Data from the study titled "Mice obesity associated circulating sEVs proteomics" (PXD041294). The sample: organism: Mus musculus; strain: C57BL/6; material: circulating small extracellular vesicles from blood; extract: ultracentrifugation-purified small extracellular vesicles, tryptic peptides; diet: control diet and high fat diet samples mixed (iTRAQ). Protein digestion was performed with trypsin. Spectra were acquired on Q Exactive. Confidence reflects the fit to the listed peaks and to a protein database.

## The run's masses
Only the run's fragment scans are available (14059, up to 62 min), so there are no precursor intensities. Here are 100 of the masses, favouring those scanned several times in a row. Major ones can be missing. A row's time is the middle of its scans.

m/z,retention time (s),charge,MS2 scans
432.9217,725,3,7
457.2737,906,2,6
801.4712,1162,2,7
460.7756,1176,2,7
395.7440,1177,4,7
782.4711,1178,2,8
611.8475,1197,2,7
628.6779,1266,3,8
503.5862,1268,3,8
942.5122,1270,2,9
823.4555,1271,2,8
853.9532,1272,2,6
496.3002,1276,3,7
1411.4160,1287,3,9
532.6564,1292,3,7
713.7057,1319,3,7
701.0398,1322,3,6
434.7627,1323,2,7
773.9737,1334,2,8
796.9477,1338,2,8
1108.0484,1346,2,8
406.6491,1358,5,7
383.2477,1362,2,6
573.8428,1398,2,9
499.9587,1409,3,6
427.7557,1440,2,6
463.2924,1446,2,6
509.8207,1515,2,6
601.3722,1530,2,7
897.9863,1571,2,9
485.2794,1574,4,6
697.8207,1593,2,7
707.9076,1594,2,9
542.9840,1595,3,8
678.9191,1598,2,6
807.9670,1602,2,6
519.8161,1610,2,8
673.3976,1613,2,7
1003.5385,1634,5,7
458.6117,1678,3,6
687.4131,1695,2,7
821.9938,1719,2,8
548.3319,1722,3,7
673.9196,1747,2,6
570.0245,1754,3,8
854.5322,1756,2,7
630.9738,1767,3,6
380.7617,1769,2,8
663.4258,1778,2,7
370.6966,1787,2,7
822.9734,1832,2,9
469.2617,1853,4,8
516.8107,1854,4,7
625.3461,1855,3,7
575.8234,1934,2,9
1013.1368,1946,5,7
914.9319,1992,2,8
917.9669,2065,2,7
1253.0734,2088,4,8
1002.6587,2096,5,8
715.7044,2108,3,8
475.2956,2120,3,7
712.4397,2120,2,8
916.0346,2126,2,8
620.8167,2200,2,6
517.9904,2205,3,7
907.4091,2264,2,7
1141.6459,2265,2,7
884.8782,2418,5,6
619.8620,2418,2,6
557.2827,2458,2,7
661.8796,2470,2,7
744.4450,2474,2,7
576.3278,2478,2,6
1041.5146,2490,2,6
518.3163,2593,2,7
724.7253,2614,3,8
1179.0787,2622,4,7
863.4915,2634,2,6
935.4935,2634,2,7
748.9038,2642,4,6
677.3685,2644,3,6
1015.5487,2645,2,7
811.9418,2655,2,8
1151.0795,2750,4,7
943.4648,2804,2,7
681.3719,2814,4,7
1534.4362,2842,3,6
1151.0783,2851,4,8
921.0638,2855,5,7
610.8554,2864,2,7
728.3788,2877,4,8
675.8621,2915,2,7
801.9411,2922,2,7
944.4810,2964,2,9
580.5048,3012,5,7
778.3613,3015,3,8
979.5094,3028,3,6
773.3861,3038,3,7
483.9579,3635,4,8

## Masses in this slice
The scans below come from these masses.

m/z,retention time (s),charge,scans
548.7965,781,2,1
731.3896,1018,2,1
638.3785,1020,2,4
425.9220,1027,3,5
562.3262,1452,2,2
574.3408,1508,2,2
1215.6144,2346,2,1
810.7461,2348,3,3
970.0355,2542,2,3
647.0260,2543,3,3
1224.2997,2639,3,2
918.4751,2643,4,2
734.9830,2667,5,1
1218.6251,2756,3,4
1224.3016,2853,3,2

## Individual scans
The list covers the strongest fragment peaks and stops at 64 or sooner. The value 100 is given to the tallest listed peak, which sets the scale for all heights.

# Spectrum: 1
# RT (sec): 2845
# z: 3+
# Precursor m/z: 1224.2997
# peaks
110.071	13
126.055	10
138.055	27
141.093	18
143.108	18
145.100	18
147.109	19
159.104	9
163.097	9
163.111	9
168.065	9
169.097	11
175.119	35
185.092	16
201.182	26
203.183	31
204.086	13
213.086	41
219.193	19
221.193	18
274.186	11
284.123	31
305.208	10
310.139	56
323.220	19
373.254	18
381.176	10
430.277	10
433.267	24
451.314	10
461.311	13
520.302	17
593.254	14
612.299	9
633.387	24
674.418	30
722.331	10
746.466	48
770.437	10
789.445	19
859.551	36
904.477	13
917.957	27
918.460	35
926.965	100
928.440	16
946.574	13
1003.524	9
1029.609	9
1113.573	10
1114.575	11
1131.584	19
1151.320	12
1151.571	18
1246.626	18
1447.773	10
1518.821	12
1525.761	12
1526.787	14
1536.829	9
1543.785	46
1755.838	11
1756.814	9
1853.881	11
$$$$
Peak annotations:
| m/z | ion |
|---|---|
| 175.119 | y1 +R |
| 274.186 | y2 +V |
| 373.254 | y3 +V |
| 674.418 | y6 +TSI |
| 789.445 | y7 +D |
| 904.477 | y8 +D |
| 1003.524 | y9 +V |
| 1131.584 | y10 +Q |
| 1246.626 | y11 +D |
| 1543.785 | y14 +PTV |
| 926.965 | y17++ +PPD |
| 433.267 | b1 +[iTRAQ8plex]-Q |
| 520.302 | b2 +S |
| 633.387 | b3 +L |
| 746.466 | b4 +I |
| 859.551 | b5 +L |
| 946.574 | b6 +S |
| 1113.573 | y10-H2O |
| 1114.575 | y10-NH3 |
| 1525.761 | y14-H2O |
| 1526.787 | y14-NH3 |
| 917.957 | y17-H2O++ |
| 918.460 | y17-NH3++ |
| 1029.609 | b7-H2O |
| 1447.773 | b11-NH3 |
| 1518.821 | b12-NH3 |
| 169.097 | int AP |
| 185.092 | int PD-CO |
| 213.086 | int PD |
| 284.123 | int APD |
| 310.139 | int PPD |
| 381.176 | int PDAP |
| 593.254 | int PDAPPD |
Top hit: [iTRAQ8plex]-QSLILSTSQTTAPDAPPDPTVDQVDDTSIVVR
Certainty: 99%

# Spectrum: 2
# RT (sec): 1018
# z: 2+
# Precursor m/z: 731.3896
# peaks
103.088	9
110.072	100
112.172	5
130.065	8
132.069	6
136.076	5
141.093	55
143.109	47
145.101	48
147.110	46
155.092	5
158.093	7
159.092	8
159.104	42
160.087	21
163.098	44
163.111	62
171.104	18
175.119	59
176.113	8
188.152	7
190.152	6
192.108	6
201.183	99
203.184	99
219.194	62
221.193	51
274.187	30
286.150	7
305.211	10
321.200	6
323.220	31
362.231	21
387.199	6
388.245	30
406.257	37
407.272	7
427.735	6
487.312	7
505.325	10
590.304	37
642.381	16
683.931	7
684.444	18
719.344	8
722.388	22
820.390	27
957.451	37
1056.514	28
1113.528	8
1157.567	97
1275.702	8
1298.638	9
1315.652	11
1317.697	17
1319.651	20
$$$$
Peak annotations:
| m/z | ion |
|---|---|
| 175.119 | y1 +R |
| 590.304 | y4 +WTQ |
| 719.344 | y5 +E |
| 820.390 | y6 +T |
| 957.451 | y7 +H |
| 1056.514 | y8 +V |
| 406.257 | b1 +[iTRAQ8plex]-T |
| 505.325 | b2 +V |
| 642.381 | b3 +H |
| 158.093 | y1-NH3 |
| 286.150 | y2-NH3 |
| 387.199 | y3-NH3 |
| 487.312 | b2-H2O |
| 427.735 | b5-H2O++ |
| 722.388 | precursor-H2O++ |
| 110.072 | imm(H) |
| 159.092 | imm(W) |
| 305.211 | cleaved tag |
Top hit: [iTRAQ8plex]-TVHTEWTQR
Certainty: 99%

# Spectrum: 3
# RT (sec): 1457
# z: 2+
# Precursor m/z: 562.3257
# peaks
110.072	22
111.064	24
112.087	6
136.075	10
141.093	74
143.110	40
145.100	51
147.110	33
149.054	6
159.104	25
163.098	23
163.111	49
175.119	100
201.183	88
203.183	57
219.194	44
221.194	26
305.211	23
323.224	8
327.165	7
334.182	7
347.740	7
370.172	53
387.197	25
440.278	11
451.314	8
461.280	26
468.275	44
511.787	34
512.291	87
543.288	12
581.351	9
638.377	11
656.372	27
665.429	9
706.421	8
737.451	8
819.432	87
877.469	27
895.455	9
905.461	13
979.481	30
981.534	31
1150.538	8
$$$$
Peak annotations:
| m/z | ion |
|---|---|
| 175.119 | y1 +R |
| 387.197 | y3 +PD |
| 543.288 | y5 +GV |
| 656.372 | y6 +I |
| 468.275 | b1 +[iTRAQ8plex]-Y |
| 581.351 | b2 +I |
| 638.377 | b3 +G |
| 737.451 | b4 +V |
| 370.172 | y3-NH3 |
| 440.278 | a1 |
| 112.087 | imm(R-NH3) |
| 136.075 | imm(Y) |
| 305.211 | cleaved tag |
Top hit: [iTRAQ8plex]-YIGVPDR
Certainty: 98%

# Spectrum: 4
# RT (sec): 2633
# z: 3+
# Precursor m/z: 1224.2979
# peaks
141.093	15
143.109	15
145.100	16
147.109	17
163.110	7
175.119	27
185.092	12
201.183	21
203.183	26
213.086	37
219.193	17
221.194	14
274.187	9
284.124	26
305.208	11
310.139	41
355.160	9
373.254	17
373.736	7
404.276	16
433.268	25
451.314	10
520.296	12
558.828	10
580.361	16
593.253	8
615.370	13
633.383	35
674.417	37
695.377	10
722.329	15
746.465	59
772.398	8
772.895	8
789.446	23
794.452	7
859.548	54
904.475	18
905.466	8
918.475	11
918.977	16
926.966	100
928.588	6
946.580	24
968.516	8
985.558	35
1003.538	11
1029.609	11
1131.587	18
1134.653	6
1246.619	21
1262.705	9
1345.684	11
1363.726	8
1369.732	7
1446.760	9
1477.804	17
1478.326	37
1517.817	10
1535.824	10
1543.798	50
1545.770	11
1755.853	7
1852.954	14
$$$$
Same precursor as scan 1, but 4 min earlier. Recurring here: scan 1's y6, y7, y8, y9, y10, y11, y14 and y17++.
Peak annotations:
| m/z | ion |
|---|---|
| 175.119 | y1 +R |
| 274.187 | y2 +V |
| 373.254 | y3 +V |
| 674.417 | y6 +TSI |
| 789.446 | y7 +D |
| 904.475 | y8 +D |
| 1003.538 | y9 +V |
| 1131.587 | y10 +Q |
| 1246.619 | y11 +D |
| 1345.684 | y12 +V |
| 1446.760 | y13 +T |
| 1543.798 | y14 +P |
| 772.398 | y14++ |
| 1755.853 | y16 +PD |
| 1852.954 | y17 +P |
| 926.966 | y17++ |
| 433.268 | b1 +[iTRAQ8plex]-Q |
| 520.296 | b2 +S |
| 633.383 | b3 +L |
| 746.465 | b4 +I |
| 859.548 | b5 +L |
| 946.580 | b6 +S |
| 1134.653 | b8 +TS |
| 1262.705 | b9 +Q |
| 1535.824 | b12 +TTA |
| 615.370 | b3-H2O |
| 928.588 | b6-H2O |
| 1029.609 | b7-H2O |
| 1517.817 | b12-H2O |
| 185.092 | int PD-CO |
| 213.086 | int PD |
| 284.124 | int APD |
| 310.139 | int PPD |
| 355.160 | int APDA |
| 593.253 | int PDAPPD |
| 772.895 | y14++ M+1 |
Top hit: [iTRAQ8plex]-QSLILSTSQTTAPDAPPDPTVDQVDDTSIVVR
Certainty: 99%

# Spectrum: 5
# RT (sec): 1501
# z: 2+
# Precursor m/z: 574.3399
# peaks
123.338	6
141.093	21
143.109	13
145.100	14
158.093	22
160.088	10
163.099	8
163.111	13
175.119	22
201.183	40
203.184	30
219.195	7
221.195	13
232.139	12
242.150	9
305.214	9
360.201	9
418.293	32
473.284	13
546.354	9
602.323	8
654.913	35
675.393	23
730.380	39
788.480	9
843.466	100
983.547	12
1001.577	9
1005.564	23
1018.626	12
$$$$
Peak annotations:
| m/z | ion |
|---|---|
| 175.119 | y1 +R |
| 232.139 | y2 +G |
| 360.201 | y3 +Q |
| 473.284 | y4 +L |
| 602.323 | y5 +E |
| 730.380 | y6 +Q |
| 418.293 | b1 +[iTRAQ8plex]-L |
| 546.354 | b2 +Q |
| 675.393 | b3 +E |
| 788.480 | b4 +L |
| 158.093 | y1-NH3 |
| 305.214 | cleaved tag |
Top hit: [iTRAQ8plex]-LQELQGR
Certainty: 55%
Close rivals: [iTRAQ8plex]-LQEIQGR - 40%

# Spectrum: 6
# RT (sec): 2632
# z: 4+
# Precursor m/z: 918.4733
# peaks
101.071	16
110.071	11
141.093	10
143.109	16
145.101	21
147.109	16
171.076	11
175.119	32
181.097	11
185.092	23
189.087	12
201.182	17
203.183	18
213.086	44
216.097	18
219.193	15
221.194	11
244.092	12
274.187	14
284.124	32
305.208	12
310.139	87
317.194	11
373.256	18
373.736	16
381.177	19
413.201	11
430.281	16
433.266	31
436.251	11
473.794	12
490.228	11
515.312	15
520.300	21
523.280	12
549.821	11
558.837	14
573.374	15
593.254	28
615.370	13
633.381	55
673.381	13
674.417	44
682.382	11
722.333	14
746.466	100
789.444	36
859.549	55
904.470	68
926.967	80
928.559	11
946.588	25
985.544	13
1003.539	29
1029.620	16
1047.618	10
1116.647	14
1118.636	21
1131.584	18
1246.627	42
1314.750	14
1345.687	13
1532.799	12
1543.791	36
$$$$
The same neutral mass as scan 4, at another charge and at about the same time. Shared peaks include that scan's y7, y8, y9, y10, y11, y12, y14 and y17++.
Peak annotations:
| m/z | ion |
|---|---|
| 175.119 | y1 +R |
| 274.187 | y2 +V |
| 373.256 | y3 +V |
| 573.374 | y5 +SI |
| 674.417 | y6 +T |
| 789.444 | y7 +D |
| 904.470 | y8 +D |
| 1003.539 | y9 +V |
| 1131.584 | y10 +Q |
| 1246.627 | y11 +D |
| 1345.687 | y12 +V |
| 1543.791 | y14 +PT |
| 926.967 | y17++ +PPD |
| 433.266 | b1 +[iTRAQ8plex]-Q |
| 520.300 | b2 +S |
| 633.381 | b3 +L |
| 746.466 | b4 +I |
| 859.549 | b5 +L |
| 946.588 | b6 +S |
| 1047.618 | b7 +T |
| 985.544 | y9-H2O |
| 615.370 | b3-H2O |
| 928.559 | b6-H2O |
| 1029.620 | b7-H2O |
| 1116.647 | b8-H2O |
| 171.076 | int ST-H2O |
| 185.092 | int PD-CO |
| 189.087 | int ST |
| 213.086 | int PD |
| 216.097 | int SQ |
| 244.092 | int DQ |
| 284.124 | int APD |
| 310.139 | int PPD |
| 381.177 | int PDAP |
| 413.201 | int DPTV |
| 593.254 | int PDAPPD |
| 101.071 | imm(Q) |
Top hit: [iTRAQ8plex]-QSLILSTSQTTAPDAPPDPTVDQVDDTSIVVR
Certainty: 99%

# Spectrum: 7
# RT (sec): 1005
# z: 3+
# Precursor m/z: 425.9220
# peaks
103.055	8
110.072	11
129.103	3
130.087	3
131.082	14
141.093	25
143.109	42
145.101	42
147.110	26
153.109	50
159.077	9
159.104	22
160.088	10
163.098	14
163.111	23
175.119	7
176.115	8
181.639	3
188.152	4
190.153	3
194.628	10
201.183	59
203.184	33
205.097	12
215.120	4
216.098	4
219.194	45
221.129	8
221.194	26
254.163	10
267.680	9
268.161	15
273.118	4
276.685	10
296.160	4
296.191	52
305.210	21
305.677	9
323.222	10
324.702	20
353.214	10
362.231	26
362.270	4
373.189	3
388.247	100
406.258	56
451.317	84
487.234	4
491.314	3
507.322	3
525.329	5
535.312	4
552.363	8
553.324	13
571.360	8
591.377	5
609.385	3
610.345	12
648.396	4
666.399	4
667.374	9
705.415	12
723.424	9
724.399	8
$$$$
Peak annotations:
| m/z | ion |
|---|---|
| 451.317 | y1 +K[iTRAQ8plex] |
| 552.363 | y2 +T |
| 276.685 | y2++ |
| 609.385 | y3 +G |
| 666.399 | y4 +G |
| 723.424 | y5 +G |
| 406.258 | b1 +[iTRAQ8plex]-T |
| 553.324 | b2 +F |
| 610.345 | b3 +G |
| 667.374 | b4 +G |
| 724.399 | b5 +G |
| 267.680 | y2-H2O++ |
| 591.377 | y3-H2O |
| 296.191 | y3-H2O++ |
| 648.396 | y4-H2O |
| 324.702 | y4-H2O++ |
| 705.415 | y5-H2O |
| 353.214 | y5-H2O++ |
| 535.312 | b2-H2O |
| 525.329 | a2 |
| 216.098 | int GGT |
| 273.118 | int GGGT |
| 305.210 | cleaved tag |
Top hit: [iTRAQ8plex]-TFGGGTK[iTRAQ8plex]
Certainty: 99%

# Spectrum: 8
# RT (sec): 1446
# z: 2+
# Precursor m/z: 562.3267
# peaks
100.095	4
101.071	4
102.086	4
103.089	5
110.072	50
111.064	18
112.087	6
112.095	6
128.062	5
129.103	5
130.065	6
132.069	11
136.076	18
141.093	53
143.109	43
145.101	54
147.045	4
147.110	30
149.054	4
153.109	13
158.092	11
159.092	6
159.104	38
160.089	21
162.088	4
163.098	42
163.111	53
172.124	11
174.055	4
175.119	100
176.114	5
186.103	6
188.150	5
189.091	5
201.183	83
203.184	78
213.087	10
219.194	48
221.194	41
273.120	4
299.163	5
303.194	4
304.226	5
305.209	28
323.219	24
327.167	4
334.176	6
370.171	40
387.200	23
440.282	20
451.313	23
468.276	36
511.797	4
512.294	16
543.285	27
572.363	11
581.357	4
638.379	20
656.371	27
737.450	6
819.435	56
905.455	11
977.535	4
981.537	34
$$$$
Same precursor as scan 3 and at about the same time. Shared peaks include that scan's b1, b2, b3, b4, y1, y3, y5 and y6.
Peak annotations:
| m/z | ion |
|---|---|
| 175.119 | y1 +R |
| 387.200 | y3 +PD |
| 543.285 | y5 +GV |
| 656.371 | y6 +I |
| 468.276 | b1 +[iTRAQ8plex]-Y |
| 581.357 | b2 +I |
| 638.379 | b3 +G |
| 737.450 | b4 +V |
| 158.092 | y1-NH3 |
| 273.120 | y2-NH3 |
| 370.171 | y3-NH3 |
| 440.282 | a1 |
| 112.087 | imm(R-NH3) |
| 136.076 | imm(Y) |
Top hit: [iTRAQ8plex]-YIGVPDR
Certainty: 98%

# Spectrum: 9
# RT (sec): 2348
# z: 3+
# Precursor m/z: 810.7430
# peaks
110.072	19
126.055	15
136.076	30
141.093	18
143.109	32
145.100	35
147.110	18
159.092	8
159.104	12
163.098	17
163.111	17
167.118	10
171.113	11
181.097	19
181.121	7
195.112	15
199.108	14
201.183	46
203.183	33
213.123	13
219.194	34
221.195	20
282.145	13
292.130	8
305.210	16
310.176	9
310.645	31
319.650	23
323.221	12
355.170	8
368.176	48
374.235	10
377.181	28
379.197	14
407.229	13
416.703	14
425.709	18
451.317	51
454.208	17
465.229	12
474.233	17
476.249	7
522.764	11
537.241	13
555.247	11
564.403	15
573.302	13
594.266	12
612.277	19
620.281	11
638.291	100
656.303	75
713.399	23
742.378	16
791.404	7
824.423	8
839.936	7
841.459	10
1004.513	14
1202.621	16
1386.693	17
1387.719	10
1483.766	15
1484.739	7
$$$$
Peak annotations:
| m/z | ion |
|---|---|
| 451.317 | y1 +K[+304.2054] |
| 564.403 | y2 +L |
| 713.399 | y3 +C[+45.9877] |
| 841.459 | y4 +Q |
| 1004.513 | y5 +Y |
| 1202.621 | y7 +PT |
| 1386.693 | y9 +PS |
| 1483.766 | y10 +P |
| 742.378 | y10++ |
| 454.208 | b1 +[+304.2054]-C[+45.9877] |
| 555.247 | b2 +T |
| 656.303 | b3 +T |
| 824.423 | y4-NH3 |
| 537.241 | b2-H2O |
| 638.291 | b3-H2O |
| 282.145 | int PPS |
| 379.197 | int PPPS |
| 476.249 | int PPPPS |
| 573.302 | int PPPPPS |
| 136.076 | imm(Y) |
| 305.210 | cleaved tag |
Top hit: [+304.2054]-C[+45.9877]TTPPPPPSPTYQC[+45.9877]LK[+304.2054]
Certainty: 90%

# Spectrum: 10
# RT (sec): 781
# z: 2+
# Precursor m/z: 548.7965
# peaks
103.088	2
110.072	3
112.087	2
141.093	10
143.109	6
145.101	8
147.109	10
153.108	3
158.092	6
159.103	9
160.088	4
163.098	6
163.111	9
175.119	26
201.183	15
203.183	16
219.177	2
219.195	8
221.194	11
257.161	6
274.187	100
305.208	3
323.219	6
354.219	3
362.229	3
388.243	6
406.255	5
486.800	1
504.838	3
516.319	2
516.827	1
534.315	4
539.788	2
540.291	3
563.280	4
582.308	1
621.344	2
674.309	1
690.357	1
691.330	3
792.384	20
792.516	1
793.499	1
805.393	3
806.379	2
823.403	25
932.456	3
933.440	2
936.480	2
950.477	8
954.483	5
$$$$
Peak annotations:
| m/z | ion |
|---|---|
| 175.119 | y1 +R |
| 274.187 | y2 +V |
| 563.280 | y5 +SSD |
| 691.330 | y6 +Q |
| 406.255 | b1 +[iTRAQ8plex]-T |
| 534.315 | b2 +Q |
| 621.344 | b3 +S |
| 823.403 | b5 +SD |
| 158.092 | y1-NH3 |
| 257.161 | y2-NH3 |
| 674.309 | y6-NH3 |
| 690.357 | b4-H2O |
| 805.393 | b5-H2O |
| 806.379 | b5-NH3 |
| 539.788 | precursor-H2O++ |
| 540.291 | precursor-NH3++ |
| 112.087 | imm(R-NH3) |
| 305.208 | cleaved tag |
Top hit: [iTRAQ8plex]-TQSSDVR
Certainty: 95%

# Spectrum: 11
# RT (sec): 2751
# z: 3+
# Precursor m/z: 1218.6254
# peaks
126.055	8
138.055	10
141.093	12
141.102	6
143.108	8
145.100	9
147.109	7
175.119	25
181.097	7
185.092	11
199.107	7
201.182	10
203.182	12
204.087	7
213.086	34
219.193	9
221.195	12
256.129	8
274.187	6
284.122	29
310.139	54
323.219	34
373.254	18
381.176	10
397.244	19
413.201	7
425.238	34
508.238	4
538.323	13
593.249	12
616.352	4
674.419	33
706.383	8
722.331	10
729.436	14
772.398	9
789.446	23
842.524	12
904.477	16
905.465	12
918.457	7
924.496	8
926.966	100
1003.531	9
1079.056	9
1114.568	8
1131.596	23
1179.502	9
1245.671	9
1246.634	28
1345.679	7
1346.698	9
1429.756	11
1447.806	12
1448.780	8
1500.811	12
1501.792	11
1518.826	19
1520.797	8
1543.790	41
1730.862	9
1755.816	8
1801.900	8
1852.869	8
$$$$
Against scan 6, the neutral mass is about 17.01 Da lighter. Shared peaks include that scan's y7, y8, y9, y10, y11, y12, y14 and y17++. Shifted by that mass: scan 6's b5 to 842.524.
Peak annotations:
| m/z | ion |
|---|---|
| 175.119 | y1 +R |
| 274.187 | y2 +V |
| 373.254 | y3 +V |
| 674.419 | y6 +TSI |
| 789.446 | y7 +D |
| 904.477 | y8 +D |
| 1003.531 | y9 +V |
| 1131.596 | y10 +Q |
| 1246.634 | y11 +D |
| 1345.679 | y12 +V |
| 1543.790 | y14 +PT |
| 772.398 | y14++ |
| 926.966 | y17++ +PPD |
| 616.352 | b3 +[iTRAQ8plex]-Q[Ammonia-loss]SL |
| 729.436 | b4 +I |
| 842.524 | b5 +L |
| 1447.806 | b11 |
| 1518.826 | b12 +A |
| 1114.568 | y10-NH3 |
| 918.457 | y17-NH3++ |
| 1429.756 | b11-H2O |
| 1500.811 | b12-H2O |
| 1501.792 | b12-NH3 |
| 181.097 | int PT-H2O |
| 185.092 | int PD-CO |
| 199.107 | int PT |
| 213.086 | int PD |
| 284.122 | int APD |
| 310.139 | int PPD |
| 381.176 | int PDAP |
| 413.201 | int DPTV |
| 508.238 | int PPDPT |
Top hit: [iTRAQ8plex]-Q[Ammonia-loss]SLILSTSQTTAPDAPPDPTVDQVDDTSIVVR
Certainty: 70%

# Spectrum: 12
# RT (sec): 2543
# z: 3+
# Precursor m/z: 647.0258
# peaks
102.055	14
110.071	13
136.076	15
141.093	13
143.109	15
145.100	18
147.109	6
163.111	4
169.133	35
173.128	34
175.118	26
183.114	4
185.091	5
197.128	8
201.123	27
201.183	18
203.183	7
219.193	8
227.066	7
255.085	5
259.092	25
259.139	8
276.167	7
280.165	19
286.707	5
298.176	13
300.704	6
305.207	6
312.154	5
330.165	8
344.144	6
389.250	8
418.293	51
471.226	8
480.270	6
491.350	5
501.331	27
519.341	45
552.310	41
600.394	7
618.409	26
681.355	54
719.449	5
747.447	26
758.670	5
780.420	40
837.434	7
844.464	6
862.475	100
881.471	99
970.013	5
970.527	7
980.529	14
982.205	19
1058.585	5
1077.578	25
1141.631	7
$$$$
Peak annotations:
| m/z | ion |
|---|---|
| 175.118 | y1 +R |
| 276.167 | y2 +T |
| 389.250 | y3 +I |
| 552.310 | y4 +Y |
| 681.355 | y5 +E |
| 780.420 | y6 +V |
| 881.471 | y7 +T |
| 980.529 | y8 +V |
| 1077.578 | y9 +P |
| 418.293 | b1 +[iTRAQ8plex]-L |
| 519.341 | b2 +T |
| 618.409 | b3 +V |
| 747.447 | b4 +E |
| 862.475 | b5 +D |
| 1058.585 | b7 +PV |
| 259.139 | y2-NH3 |
| 501.331 | b2-H2O |
| 600.394 | b3-H2O |
| 844.464 | b5-H2O |
| 1141.631 | b8-H2O |
| 491.350 | a2 |
| 169.133 | int PV-CO |
| 173.128 | int TV-CO |
| 183.114 | int TV-H2O |
| 197.128 | int PV |
| 201.123 | int TV |
| 280.165 | int PVT-H2O |
| 298.176 | int PVT |
| 312.154 | int DPV |
| 330.165 | int TVE |
| 344.144 | int VED |
| 102.055 | imm(E) |
| 136.076 | imm(Y) |
Top hit: [iTRAQ8plex]-LTVEDPVTVEYITR
Certainty: 99%

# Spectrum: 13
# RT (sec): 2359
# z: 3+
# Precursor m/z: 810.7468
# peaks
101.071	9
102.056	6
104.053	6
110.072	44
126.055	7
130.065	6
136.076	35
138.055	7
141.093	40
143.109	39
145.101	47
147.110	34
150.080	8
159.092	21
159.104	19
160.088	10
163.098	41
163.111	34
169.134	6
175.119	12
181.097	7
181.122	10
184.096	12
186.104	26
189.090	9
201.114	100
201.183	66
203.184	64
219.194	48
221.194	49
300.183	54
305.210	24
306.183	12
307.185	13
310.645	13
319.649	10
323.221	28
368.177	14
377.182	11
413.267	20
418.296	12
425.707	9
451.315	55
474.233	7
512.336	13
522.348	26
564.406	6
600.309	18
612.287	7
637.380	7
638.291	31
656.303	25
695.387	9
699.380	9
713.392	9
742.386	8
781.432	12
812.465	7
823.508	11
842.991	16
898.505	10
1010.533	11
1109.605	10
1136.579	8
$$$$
Same precursor as scan 9 and at about the same time. The peaks in common include scan 9's b3, y1, y2, y3 and y10++.
Peak annotations:
| m/z | ion |
|---|---|
| 451.315 | y1 +K[+304.2054] |
| 564.406 | y2 +L |
| 713.392 | y3 +C[+45.9877] |
| 742.386 | y10++ |
| 656.303 | b3 +[+304.2054]-C[+45.9877]TT |
| 695.387 | y3-H2O |
| 638.291 | b3-H2O |
| 101.071 | imm(Q) |
| 136.076 | imm(Y) |
| 305.210 | cleaved tag |
Top hit: [+304.2054]-C[+45.9877]TTPPPPPSPTYQC[+45.9877]LK[+304.2054]
Certainty: 90%

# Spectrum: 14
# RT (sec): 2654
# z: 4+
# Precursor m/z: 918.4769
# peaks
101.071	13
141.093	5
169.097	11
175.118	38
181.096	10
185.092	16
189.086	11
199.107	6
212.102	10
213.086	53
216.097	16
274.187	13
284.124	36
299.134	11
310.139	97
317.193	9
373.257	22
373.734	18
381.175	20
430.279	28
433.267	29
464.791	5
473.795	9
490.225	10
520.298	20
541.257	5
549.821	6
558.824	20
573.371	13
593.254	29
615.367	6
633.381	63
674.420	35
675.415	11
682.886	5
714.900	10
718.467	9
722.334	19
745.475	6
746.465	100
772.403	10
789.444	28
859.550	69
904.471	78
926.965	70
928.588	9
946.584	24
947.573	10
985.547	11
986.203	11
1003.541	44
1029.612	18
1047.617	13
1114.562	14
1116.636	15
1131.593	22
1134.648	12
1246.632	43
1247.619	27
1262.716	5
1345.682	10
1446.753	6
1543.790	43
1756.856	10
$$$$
Same neutral mass as scan 1, at another charge, but 3 min earlier. Recurring here: scan 1's y6, y7, y8, y9, y10, y11, y14 and y17++.
Peak annotations:
| m/z | ion |
|---|---|
| 175.118 | y1 +R |
| 274.187 | y2 +V |
| 373.257 | y3 +V |
| 573.371 | y5 +SI |
| 674.420 | y6 +T |
| 789.444 | y7 +D |
| 904.471 | y8 +D |
| 1003.541 | y9 +V |
| 1131.593 | y10 +Q |
| 1246.632 | y11 +D |
| 1345.682 | y12 +V |
| 1446.753 | y13 +T |
| 1543.790 | y14 +P |
| 772.403 | y14++ |
| 926.965 | y17++ +PPD |
| 433.267 | b1 +[iTRAQ8plex]-Q |
| 520.298 | b2 +S |
| 633.381 | b3 +L |
| 746.465 | b4 +I |
| 859.550 | b5 +L |
| 946.584 | b6 +S |
| 1047.617 | b7 +T |
| 1134.648 | b8 +S |
| 1262.716 | b9 +Q |
| 985.547 | y9-H2O |
| 1114.562 | y10-NH3 |
| 615.367 | b3-H2O |
| 928.588 | b6-H2O |
| 1029.612 | b7-H2O |
| 1116.636 | b8-H2O |
| 169.097 | int AP |
| 181.096 | int PT-H2O |
| 185.092 | int PD-CO |
| 189.086 | int ST |
| 199.107 | int PT |
| 213.086 | int PD |
| 216.097 | int SQ |
| 284.124 | int APD |
| 310.139 | int PPD |
| 381.175 | int PDAP |
| 541.257 | int PTVDQ |
| 593.254 | int PDAPPD |
| 101.071 | imm(Q) |
Top hit: [iTRAQ8plex]-QSLILSTSQTTAPDAPPDPTVDQVDDTSIVVR
Certainty: 99%

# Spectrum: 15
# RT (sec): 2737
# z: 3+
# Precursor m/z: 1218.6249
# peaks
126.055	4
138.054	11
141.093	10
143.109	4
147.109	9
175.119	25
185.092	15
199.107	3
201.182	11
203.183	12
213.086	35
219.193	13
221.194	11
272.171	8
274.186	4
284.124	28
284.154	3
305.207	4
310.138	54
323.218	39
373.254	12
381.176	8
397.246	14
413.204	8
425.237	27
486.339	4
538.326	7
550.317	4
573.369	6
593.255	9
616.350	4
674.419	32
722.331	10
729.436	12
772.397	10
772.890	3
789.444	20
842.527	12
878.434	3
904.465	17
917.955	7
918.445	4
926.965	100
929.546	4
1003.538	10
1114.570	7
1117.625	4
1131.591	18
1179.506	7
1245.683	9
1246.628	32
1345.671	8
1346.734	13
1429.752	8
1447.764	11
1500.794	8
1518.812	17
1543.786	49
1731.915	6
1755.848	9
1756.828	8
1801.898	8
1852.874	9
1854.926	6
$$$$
Compared with scan 6, this peptide measures about 17.01 Da lighter. Shared peaks include that scan's y7, y8, y9, y10, y11, y12, y14 and y17++. Moved by the same mass: that scan's b5 to 842.527.
Peak annotations:
| m/z | ion |
|---|---|
| 175.119 | y1 +R |
| 274.186 | y2 +V |
| 373.254 | y3 +V |
| 486.339 | y4 +I |
| 573.369 | y5 +S |
| 674.419 | y6 +T |
| 789.444 | y7 +D |
| 904.465 | y8 +D |
| 1003.538 | y9 +V |
| 1131.591 | y10 +Q |
| 1246.628 | y11 +D |
| 1345.671 | y12 +V |
| 1543.786 | y14 +PT |
| 772.397 | y14++ |
| 1755.848 | y16 +PD |
| 878.434 | y16++ |
| 926.965 | y17++ +P |
| 616.350 | b3 +[iTRAQ8plex]-Q[Ammonia-loss]SL |
| 729.436 | b4 +I |
| 842.527 | b5 +L |
| 929.546 | b6 +S |
| 1117.625 | b8 +TS |
| 1245.683 | b9 +Q |
| 1346.734 | b10 +T |
| 1447.764 | b11 +T |
| 1518.812 | b12 +A |
| 1114.570 | y10-NH3 |
| 917.955 | y17-H2O++ |
| 918.445 | y17-NH3++ |
| 1429.752 | b11-H2O |
| 1500.794 | b12-H2O |
| 185.092 | int PD-CO |
| 199.107 | int PT |
| 213.086 | int PD |
| 284.124 | int APD |
| 310.138 | int PPD |
| 381.176 | int PDAP |
| 593.255 | int PDAPPD |
Top hit: [iTRAQ8plex]-Q[Ammonia-loss]SLILSTSQTTAPDAPPDPTVDQVDDTSIVVR
Certainty: 70%

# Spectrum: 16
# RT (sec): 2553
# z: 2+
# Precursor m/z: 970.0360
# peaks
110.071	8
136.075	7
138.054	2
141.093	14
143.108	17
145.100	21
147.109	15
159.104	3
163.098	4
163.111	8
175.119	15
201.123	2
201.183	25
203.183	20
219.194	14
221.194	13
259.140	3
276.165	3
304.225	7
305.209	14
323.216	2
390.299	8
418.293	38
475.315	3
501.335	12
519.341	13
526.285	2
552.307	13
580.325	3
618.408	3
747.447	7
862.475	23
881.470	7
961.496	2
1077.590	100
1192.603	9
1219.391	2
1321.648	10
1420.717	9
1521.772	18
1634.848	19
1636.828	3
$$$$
The same neutral mass as scan 12, at another charge and at about the same time. Shared peaks include that scan's b3, b4, b5, y1, y2, y4, y7 and y9.
Peak annotations:
| m/z | ion |
|---|---|
| 175.119 | y1 +R |
| 276.165 | y2 +T |
| 552.307 | y4 +YI |
| 881.470 | y7 +TVE |
| 1077.590 | y9 +PV |
| 1192.603 | y10 +D |
| 1321.648 | y11 +E |
| 1420.717 | y12 +V |
| 1521.772 | y13 +T |
| 418.293 | b1 +[iTRAQ8plex]-L |
| 519.341 | b2 +T |
| 618.408 | b3 +V |
| 747.447 | b4 +E |
| 862.475 | b5 +D |
| 259.140 | y2-NH3 |
| 501.335 | b2-H2O |
| 390.299 | a1 |
| 201.123 | int TV |
| 526.285 | int PVTVE |
| 136.075 | imm(Y) |
| 305.209 | cleaved tag |
Top hit: [iTRAQ8plex]-LTVEDPVTVEYITR
Certainty: 99%

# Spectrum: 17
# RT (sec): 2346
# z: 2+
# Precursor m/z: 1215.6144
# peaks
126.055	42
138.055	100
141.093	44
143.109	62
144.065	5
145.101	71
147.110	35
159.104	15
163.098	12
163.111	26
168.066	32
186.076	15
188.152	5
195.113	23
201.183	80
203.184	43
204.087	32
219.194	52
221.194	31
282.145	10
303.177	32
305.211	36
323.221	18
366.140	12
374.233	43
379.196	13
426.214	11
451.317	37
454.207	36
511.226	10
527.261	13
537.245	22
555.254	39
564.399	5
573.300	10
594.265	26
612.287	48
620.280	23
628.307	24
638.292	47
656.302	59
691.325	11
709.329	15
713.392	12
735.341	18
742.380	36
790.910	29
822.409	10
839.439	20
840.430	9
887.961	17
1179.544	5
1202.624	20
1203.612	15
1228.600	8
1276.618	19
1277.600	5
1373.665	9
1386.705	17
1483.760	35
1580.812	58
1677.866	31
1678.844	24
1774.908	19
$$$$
Same neutral mass as scan 13, at another charge and at about the same time. Shared peaks include scan 13's b3, y1, y2, y3 and y10++.
Peak annotations:
| m/z | ion |
|---|---|
| 451.317 | y1 +K[+304.2054] |
| 564.399 | y2 +L |
| 713.392 | y3 +C[+45.9877] |
| 1202.624 | y7 |
| 1386.705 | y9 +PS |
| 1483.760 | y10 +P |
| 742.380 | y10++ |
| 1580.812 | y11 +P |
| 790.910 | y11++ |
| 1677.866 | y12 +P |
| 839.439 | y12++ |
| 1774.908 | y13 +P |
| 887.961 | y13++ |
| 454.207 | b1 +[+304.2054]-C[+45.9877] |
| 555.254 | b2 +T |
| 656.302 | b3 +T |
| 1228.600 | b9 |
| 537.245 | b2-H2O |
| 638.292 | b3-H2O |
| 735.341 | b4-H2O |
| 426.214 | a1 |
| 527.261 | a2 |
| 628.307 | a3 |
| 282.145 | int PPS |
| 379.196 | int PPPS |
| 573.300 | int PPPPPS |
| 305.211 | cleaved tag |
Top hit: [+304.2054]-C[+45.9877]TTPPPPPSPTYQC[+45.9877]LK[+304.2054]
Certainty: 90%

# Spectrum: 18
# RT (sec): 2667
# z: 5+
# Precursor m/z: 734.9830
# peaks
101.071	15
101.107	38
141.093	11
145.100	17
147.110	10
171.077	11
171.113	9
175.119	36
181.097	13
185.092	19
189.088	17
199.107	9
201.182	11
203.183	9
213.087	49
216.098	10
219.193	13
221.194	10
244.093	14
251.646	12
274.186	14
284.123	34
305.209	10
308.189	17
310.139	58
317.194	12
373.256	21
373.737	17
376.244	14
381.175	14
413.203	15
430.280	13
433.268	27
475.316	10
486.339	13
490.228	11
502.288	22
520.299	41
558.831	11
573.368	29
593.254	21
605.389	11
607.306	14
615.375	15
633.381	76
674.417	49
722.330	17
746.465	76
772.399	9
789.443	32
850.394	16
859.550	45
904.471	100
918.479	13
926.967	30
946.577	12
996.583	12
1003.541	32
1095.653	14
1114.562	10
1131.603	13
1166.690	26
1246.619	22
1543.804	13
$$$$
The same neutral mass as scan 14, in a different charge state and at about the same time. Recurring here: scan 14's y7, y8, y9, y10, y11, y14, y14++ and y17++.
Peak annotations:
| m/z | ion |
|---|---|
| 175.119 | y1 +R |
| 274.186 | y2 +V |
| 373.256 | y3 +V |
| 486.339 | y4 +I |
| 573.368 | y5 +S |
| 674.417 | y6 +T |
| 789.443 | y7 +D |
| 904.471 | y8 +D |
| 1003.541 | y9 +V |
| 1131.603 | y10 +Q |
| 1246.619 | y11 +D |
| 1543.804 | y14 +PTV |
| 772.399 | y14++ |
| 926.967 | y17++ +PPD |
| 433.268 | b1 +[iTRAQ8plex]-Q |
| 520.299 | b2 +S |
| 633.381 | b3 +L |
| 746.465 | b4 +I |
| 859.550 | b5 +L |
| 946.577 | b6 +S |
| 1114.562 | y10-NH3 |
| 502.288 | b2-H2O |
| 615.375 | b3-H2O |
| 605.389 | a3 |
| 918.479 | precursor++++ |
| 171.077 | int ST-H2O |
| 171.113 | int PT-CO |
| 181.097 | int PT-H2O |
| 185.092 | int PD-CO |
| 189.088 | int ST |
| 199.107 | int PT |
| 213.087 | int PD |
| 216.098 | int SQ |
| 244.093 | int DQ |
| 284.123 | int APD |
| 310.139 | int PPD |
| 381.175 | int PDAP |
| 413.203 | int DPTV |
| 593.254 | int PDAPPD |
| 607.306 | int PPDPTV |
| 101.071 | imm(Q) |
| 305.209 | cleaved tag |
Top hit: [iTRAQ8plex]-QSLILSTSQTTAPDAPPDPTVDQVDDTSIVVR
Certainty: 99%

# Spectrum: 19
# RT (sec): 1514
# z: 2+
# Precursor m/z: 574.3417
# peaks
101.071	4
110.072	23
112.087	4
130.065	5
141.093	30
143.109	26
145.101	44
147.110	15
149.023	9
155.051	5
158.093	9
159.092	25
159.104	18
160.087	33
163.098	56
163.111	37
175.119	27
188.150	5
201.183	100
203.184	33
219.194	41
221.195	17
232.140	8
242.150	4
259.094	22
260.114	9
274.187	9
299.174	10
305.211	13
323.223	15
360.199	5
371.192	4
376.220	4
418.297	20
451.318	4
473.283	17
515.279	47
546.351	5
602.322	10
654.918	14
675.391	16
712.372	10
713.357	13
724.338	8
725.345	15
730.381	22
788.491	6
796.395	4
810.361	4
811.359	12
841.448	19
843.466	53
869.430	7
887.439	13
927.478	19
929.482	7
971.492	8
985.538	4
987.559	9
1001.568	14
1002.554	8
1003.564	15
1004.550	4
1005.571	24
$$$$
Peak annotations:
| m/z | ion |
|---|---|
| 175.119 | y1 +R |
| 232.140 | y2 +G |
| 360.199 | y3 +Q |
| 473.283 | y4 +L |
| 602.322 | y5 +E |
| 730.381 | y6 +Q |
| 418.297 | b1 +[iTRAQ8plex]-L |
| 546.351 | b2 +Q |
| 675.391 | b3 +E |
| 788.491 | b4 +L |
| 158.093 | y1-NH3 |
| 712.372 | y6-H2O |
| 713.357 | y6-NH3 |
| 101.071 | imm(Q) |
| 112.087 | imm(R-NH3) |
| 305.211 | cleaved tag |
Top hit: [iTRAQ8plex]-LQELQGR
Certainty: 55%
Close rivals: [iTRAQ8plex]-LQEIQGR - 40%

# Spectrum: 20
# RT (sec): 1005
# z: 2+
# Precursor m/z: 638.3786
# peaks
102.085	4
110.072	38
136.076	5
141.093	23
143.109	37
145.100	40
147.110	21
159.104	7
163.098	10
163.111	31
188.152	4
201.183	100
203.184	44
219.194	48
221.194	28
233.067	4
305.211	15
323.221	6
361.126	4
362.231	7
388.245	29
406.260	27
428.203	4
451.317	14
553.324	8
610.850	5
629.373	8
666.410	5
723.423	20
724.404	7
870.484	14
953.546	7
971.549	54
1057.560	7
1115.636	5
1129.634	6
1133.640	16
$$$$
Same neutral mass as scan 7, in a different charge state and at about the same time. The peaks in common include that scan's b1, b2, b5, y1, y4 and y5.
Peak annotations:
| m/z | ion |
|---|---|
| 451.317 | y1 +K[iTRAQ8plex] |
| 666.410 | y4 +GGT |
| 723.423 | y5 +G |
| 870.484 | y6 +F |
| 406.260 | b1 +[iTRAQ8plex]-T |
| 553.324 | b2 +F |
| 724.404 | b5 +GGG |
| 629.373 | precursor-H2O++ |
| 305.211 | cleaved tag |
Top hit: [iTRAQ8plex]-TFGGGTK[iTRAQ8plex]
Certainty: 90%

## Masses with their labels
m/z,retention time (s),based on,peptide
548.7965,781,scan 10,[iTRAQ8plex]-TQSSDVR
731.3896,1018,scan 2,[iTRAQ8plex]-TVHTEWTQR
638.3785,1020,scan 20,[iTRAQ8plex]-TFGGGTK[iTRAQ8plex]
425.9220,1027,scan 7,[iTRAQ8plex]-TFGGGTK[iTRAQ8plex]
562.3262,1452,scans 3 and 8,[iTRAQ8plex]-YIGVPDR
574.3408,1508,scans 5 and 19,[iTRAQ8plex]-LQELQGR (I or L uncertain)
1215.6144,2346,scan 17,[+304.2054]-C[+45.9877]TTPPPPPSPTYQC[+45.9877]LK[+304.2054]
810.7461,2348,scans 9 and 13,[+304.2054]-C[+45.9877]TTPPPPPSPTYQC[+45.9877]LK[+304.2054]
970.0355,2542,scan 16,[iTRAQ8plex]-LTVEDPVTVEYITR
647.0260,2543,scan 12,[iTRAQ8plex]-LTVEDPVTVEYITR
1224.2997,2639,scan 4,[iTRAQ8plex]-QSLILSTSQTTAPDAPPDPTVDQVDDTSIVVR
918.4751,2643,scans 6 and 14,[iTRAQ8plex]-QSLILSTSQTTAPDAPPDPTVDQVDDTSIVVR
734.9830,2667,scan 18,[iTRAQ8plex]-QSLILSTSQTTAPDAPPDPTVDQVDDTSIVVR
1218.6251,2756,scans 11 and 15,[iTRAQ8plex]-Q[Ammonia-loss]SLILSTSQTTAPDAPPDPTVDQVDDTSIVVR (uncertain)
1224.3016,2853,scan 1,[iTRAQ8plex]-QSLILSTSQTTAPDAPPDPTVDQVDDTSIVVR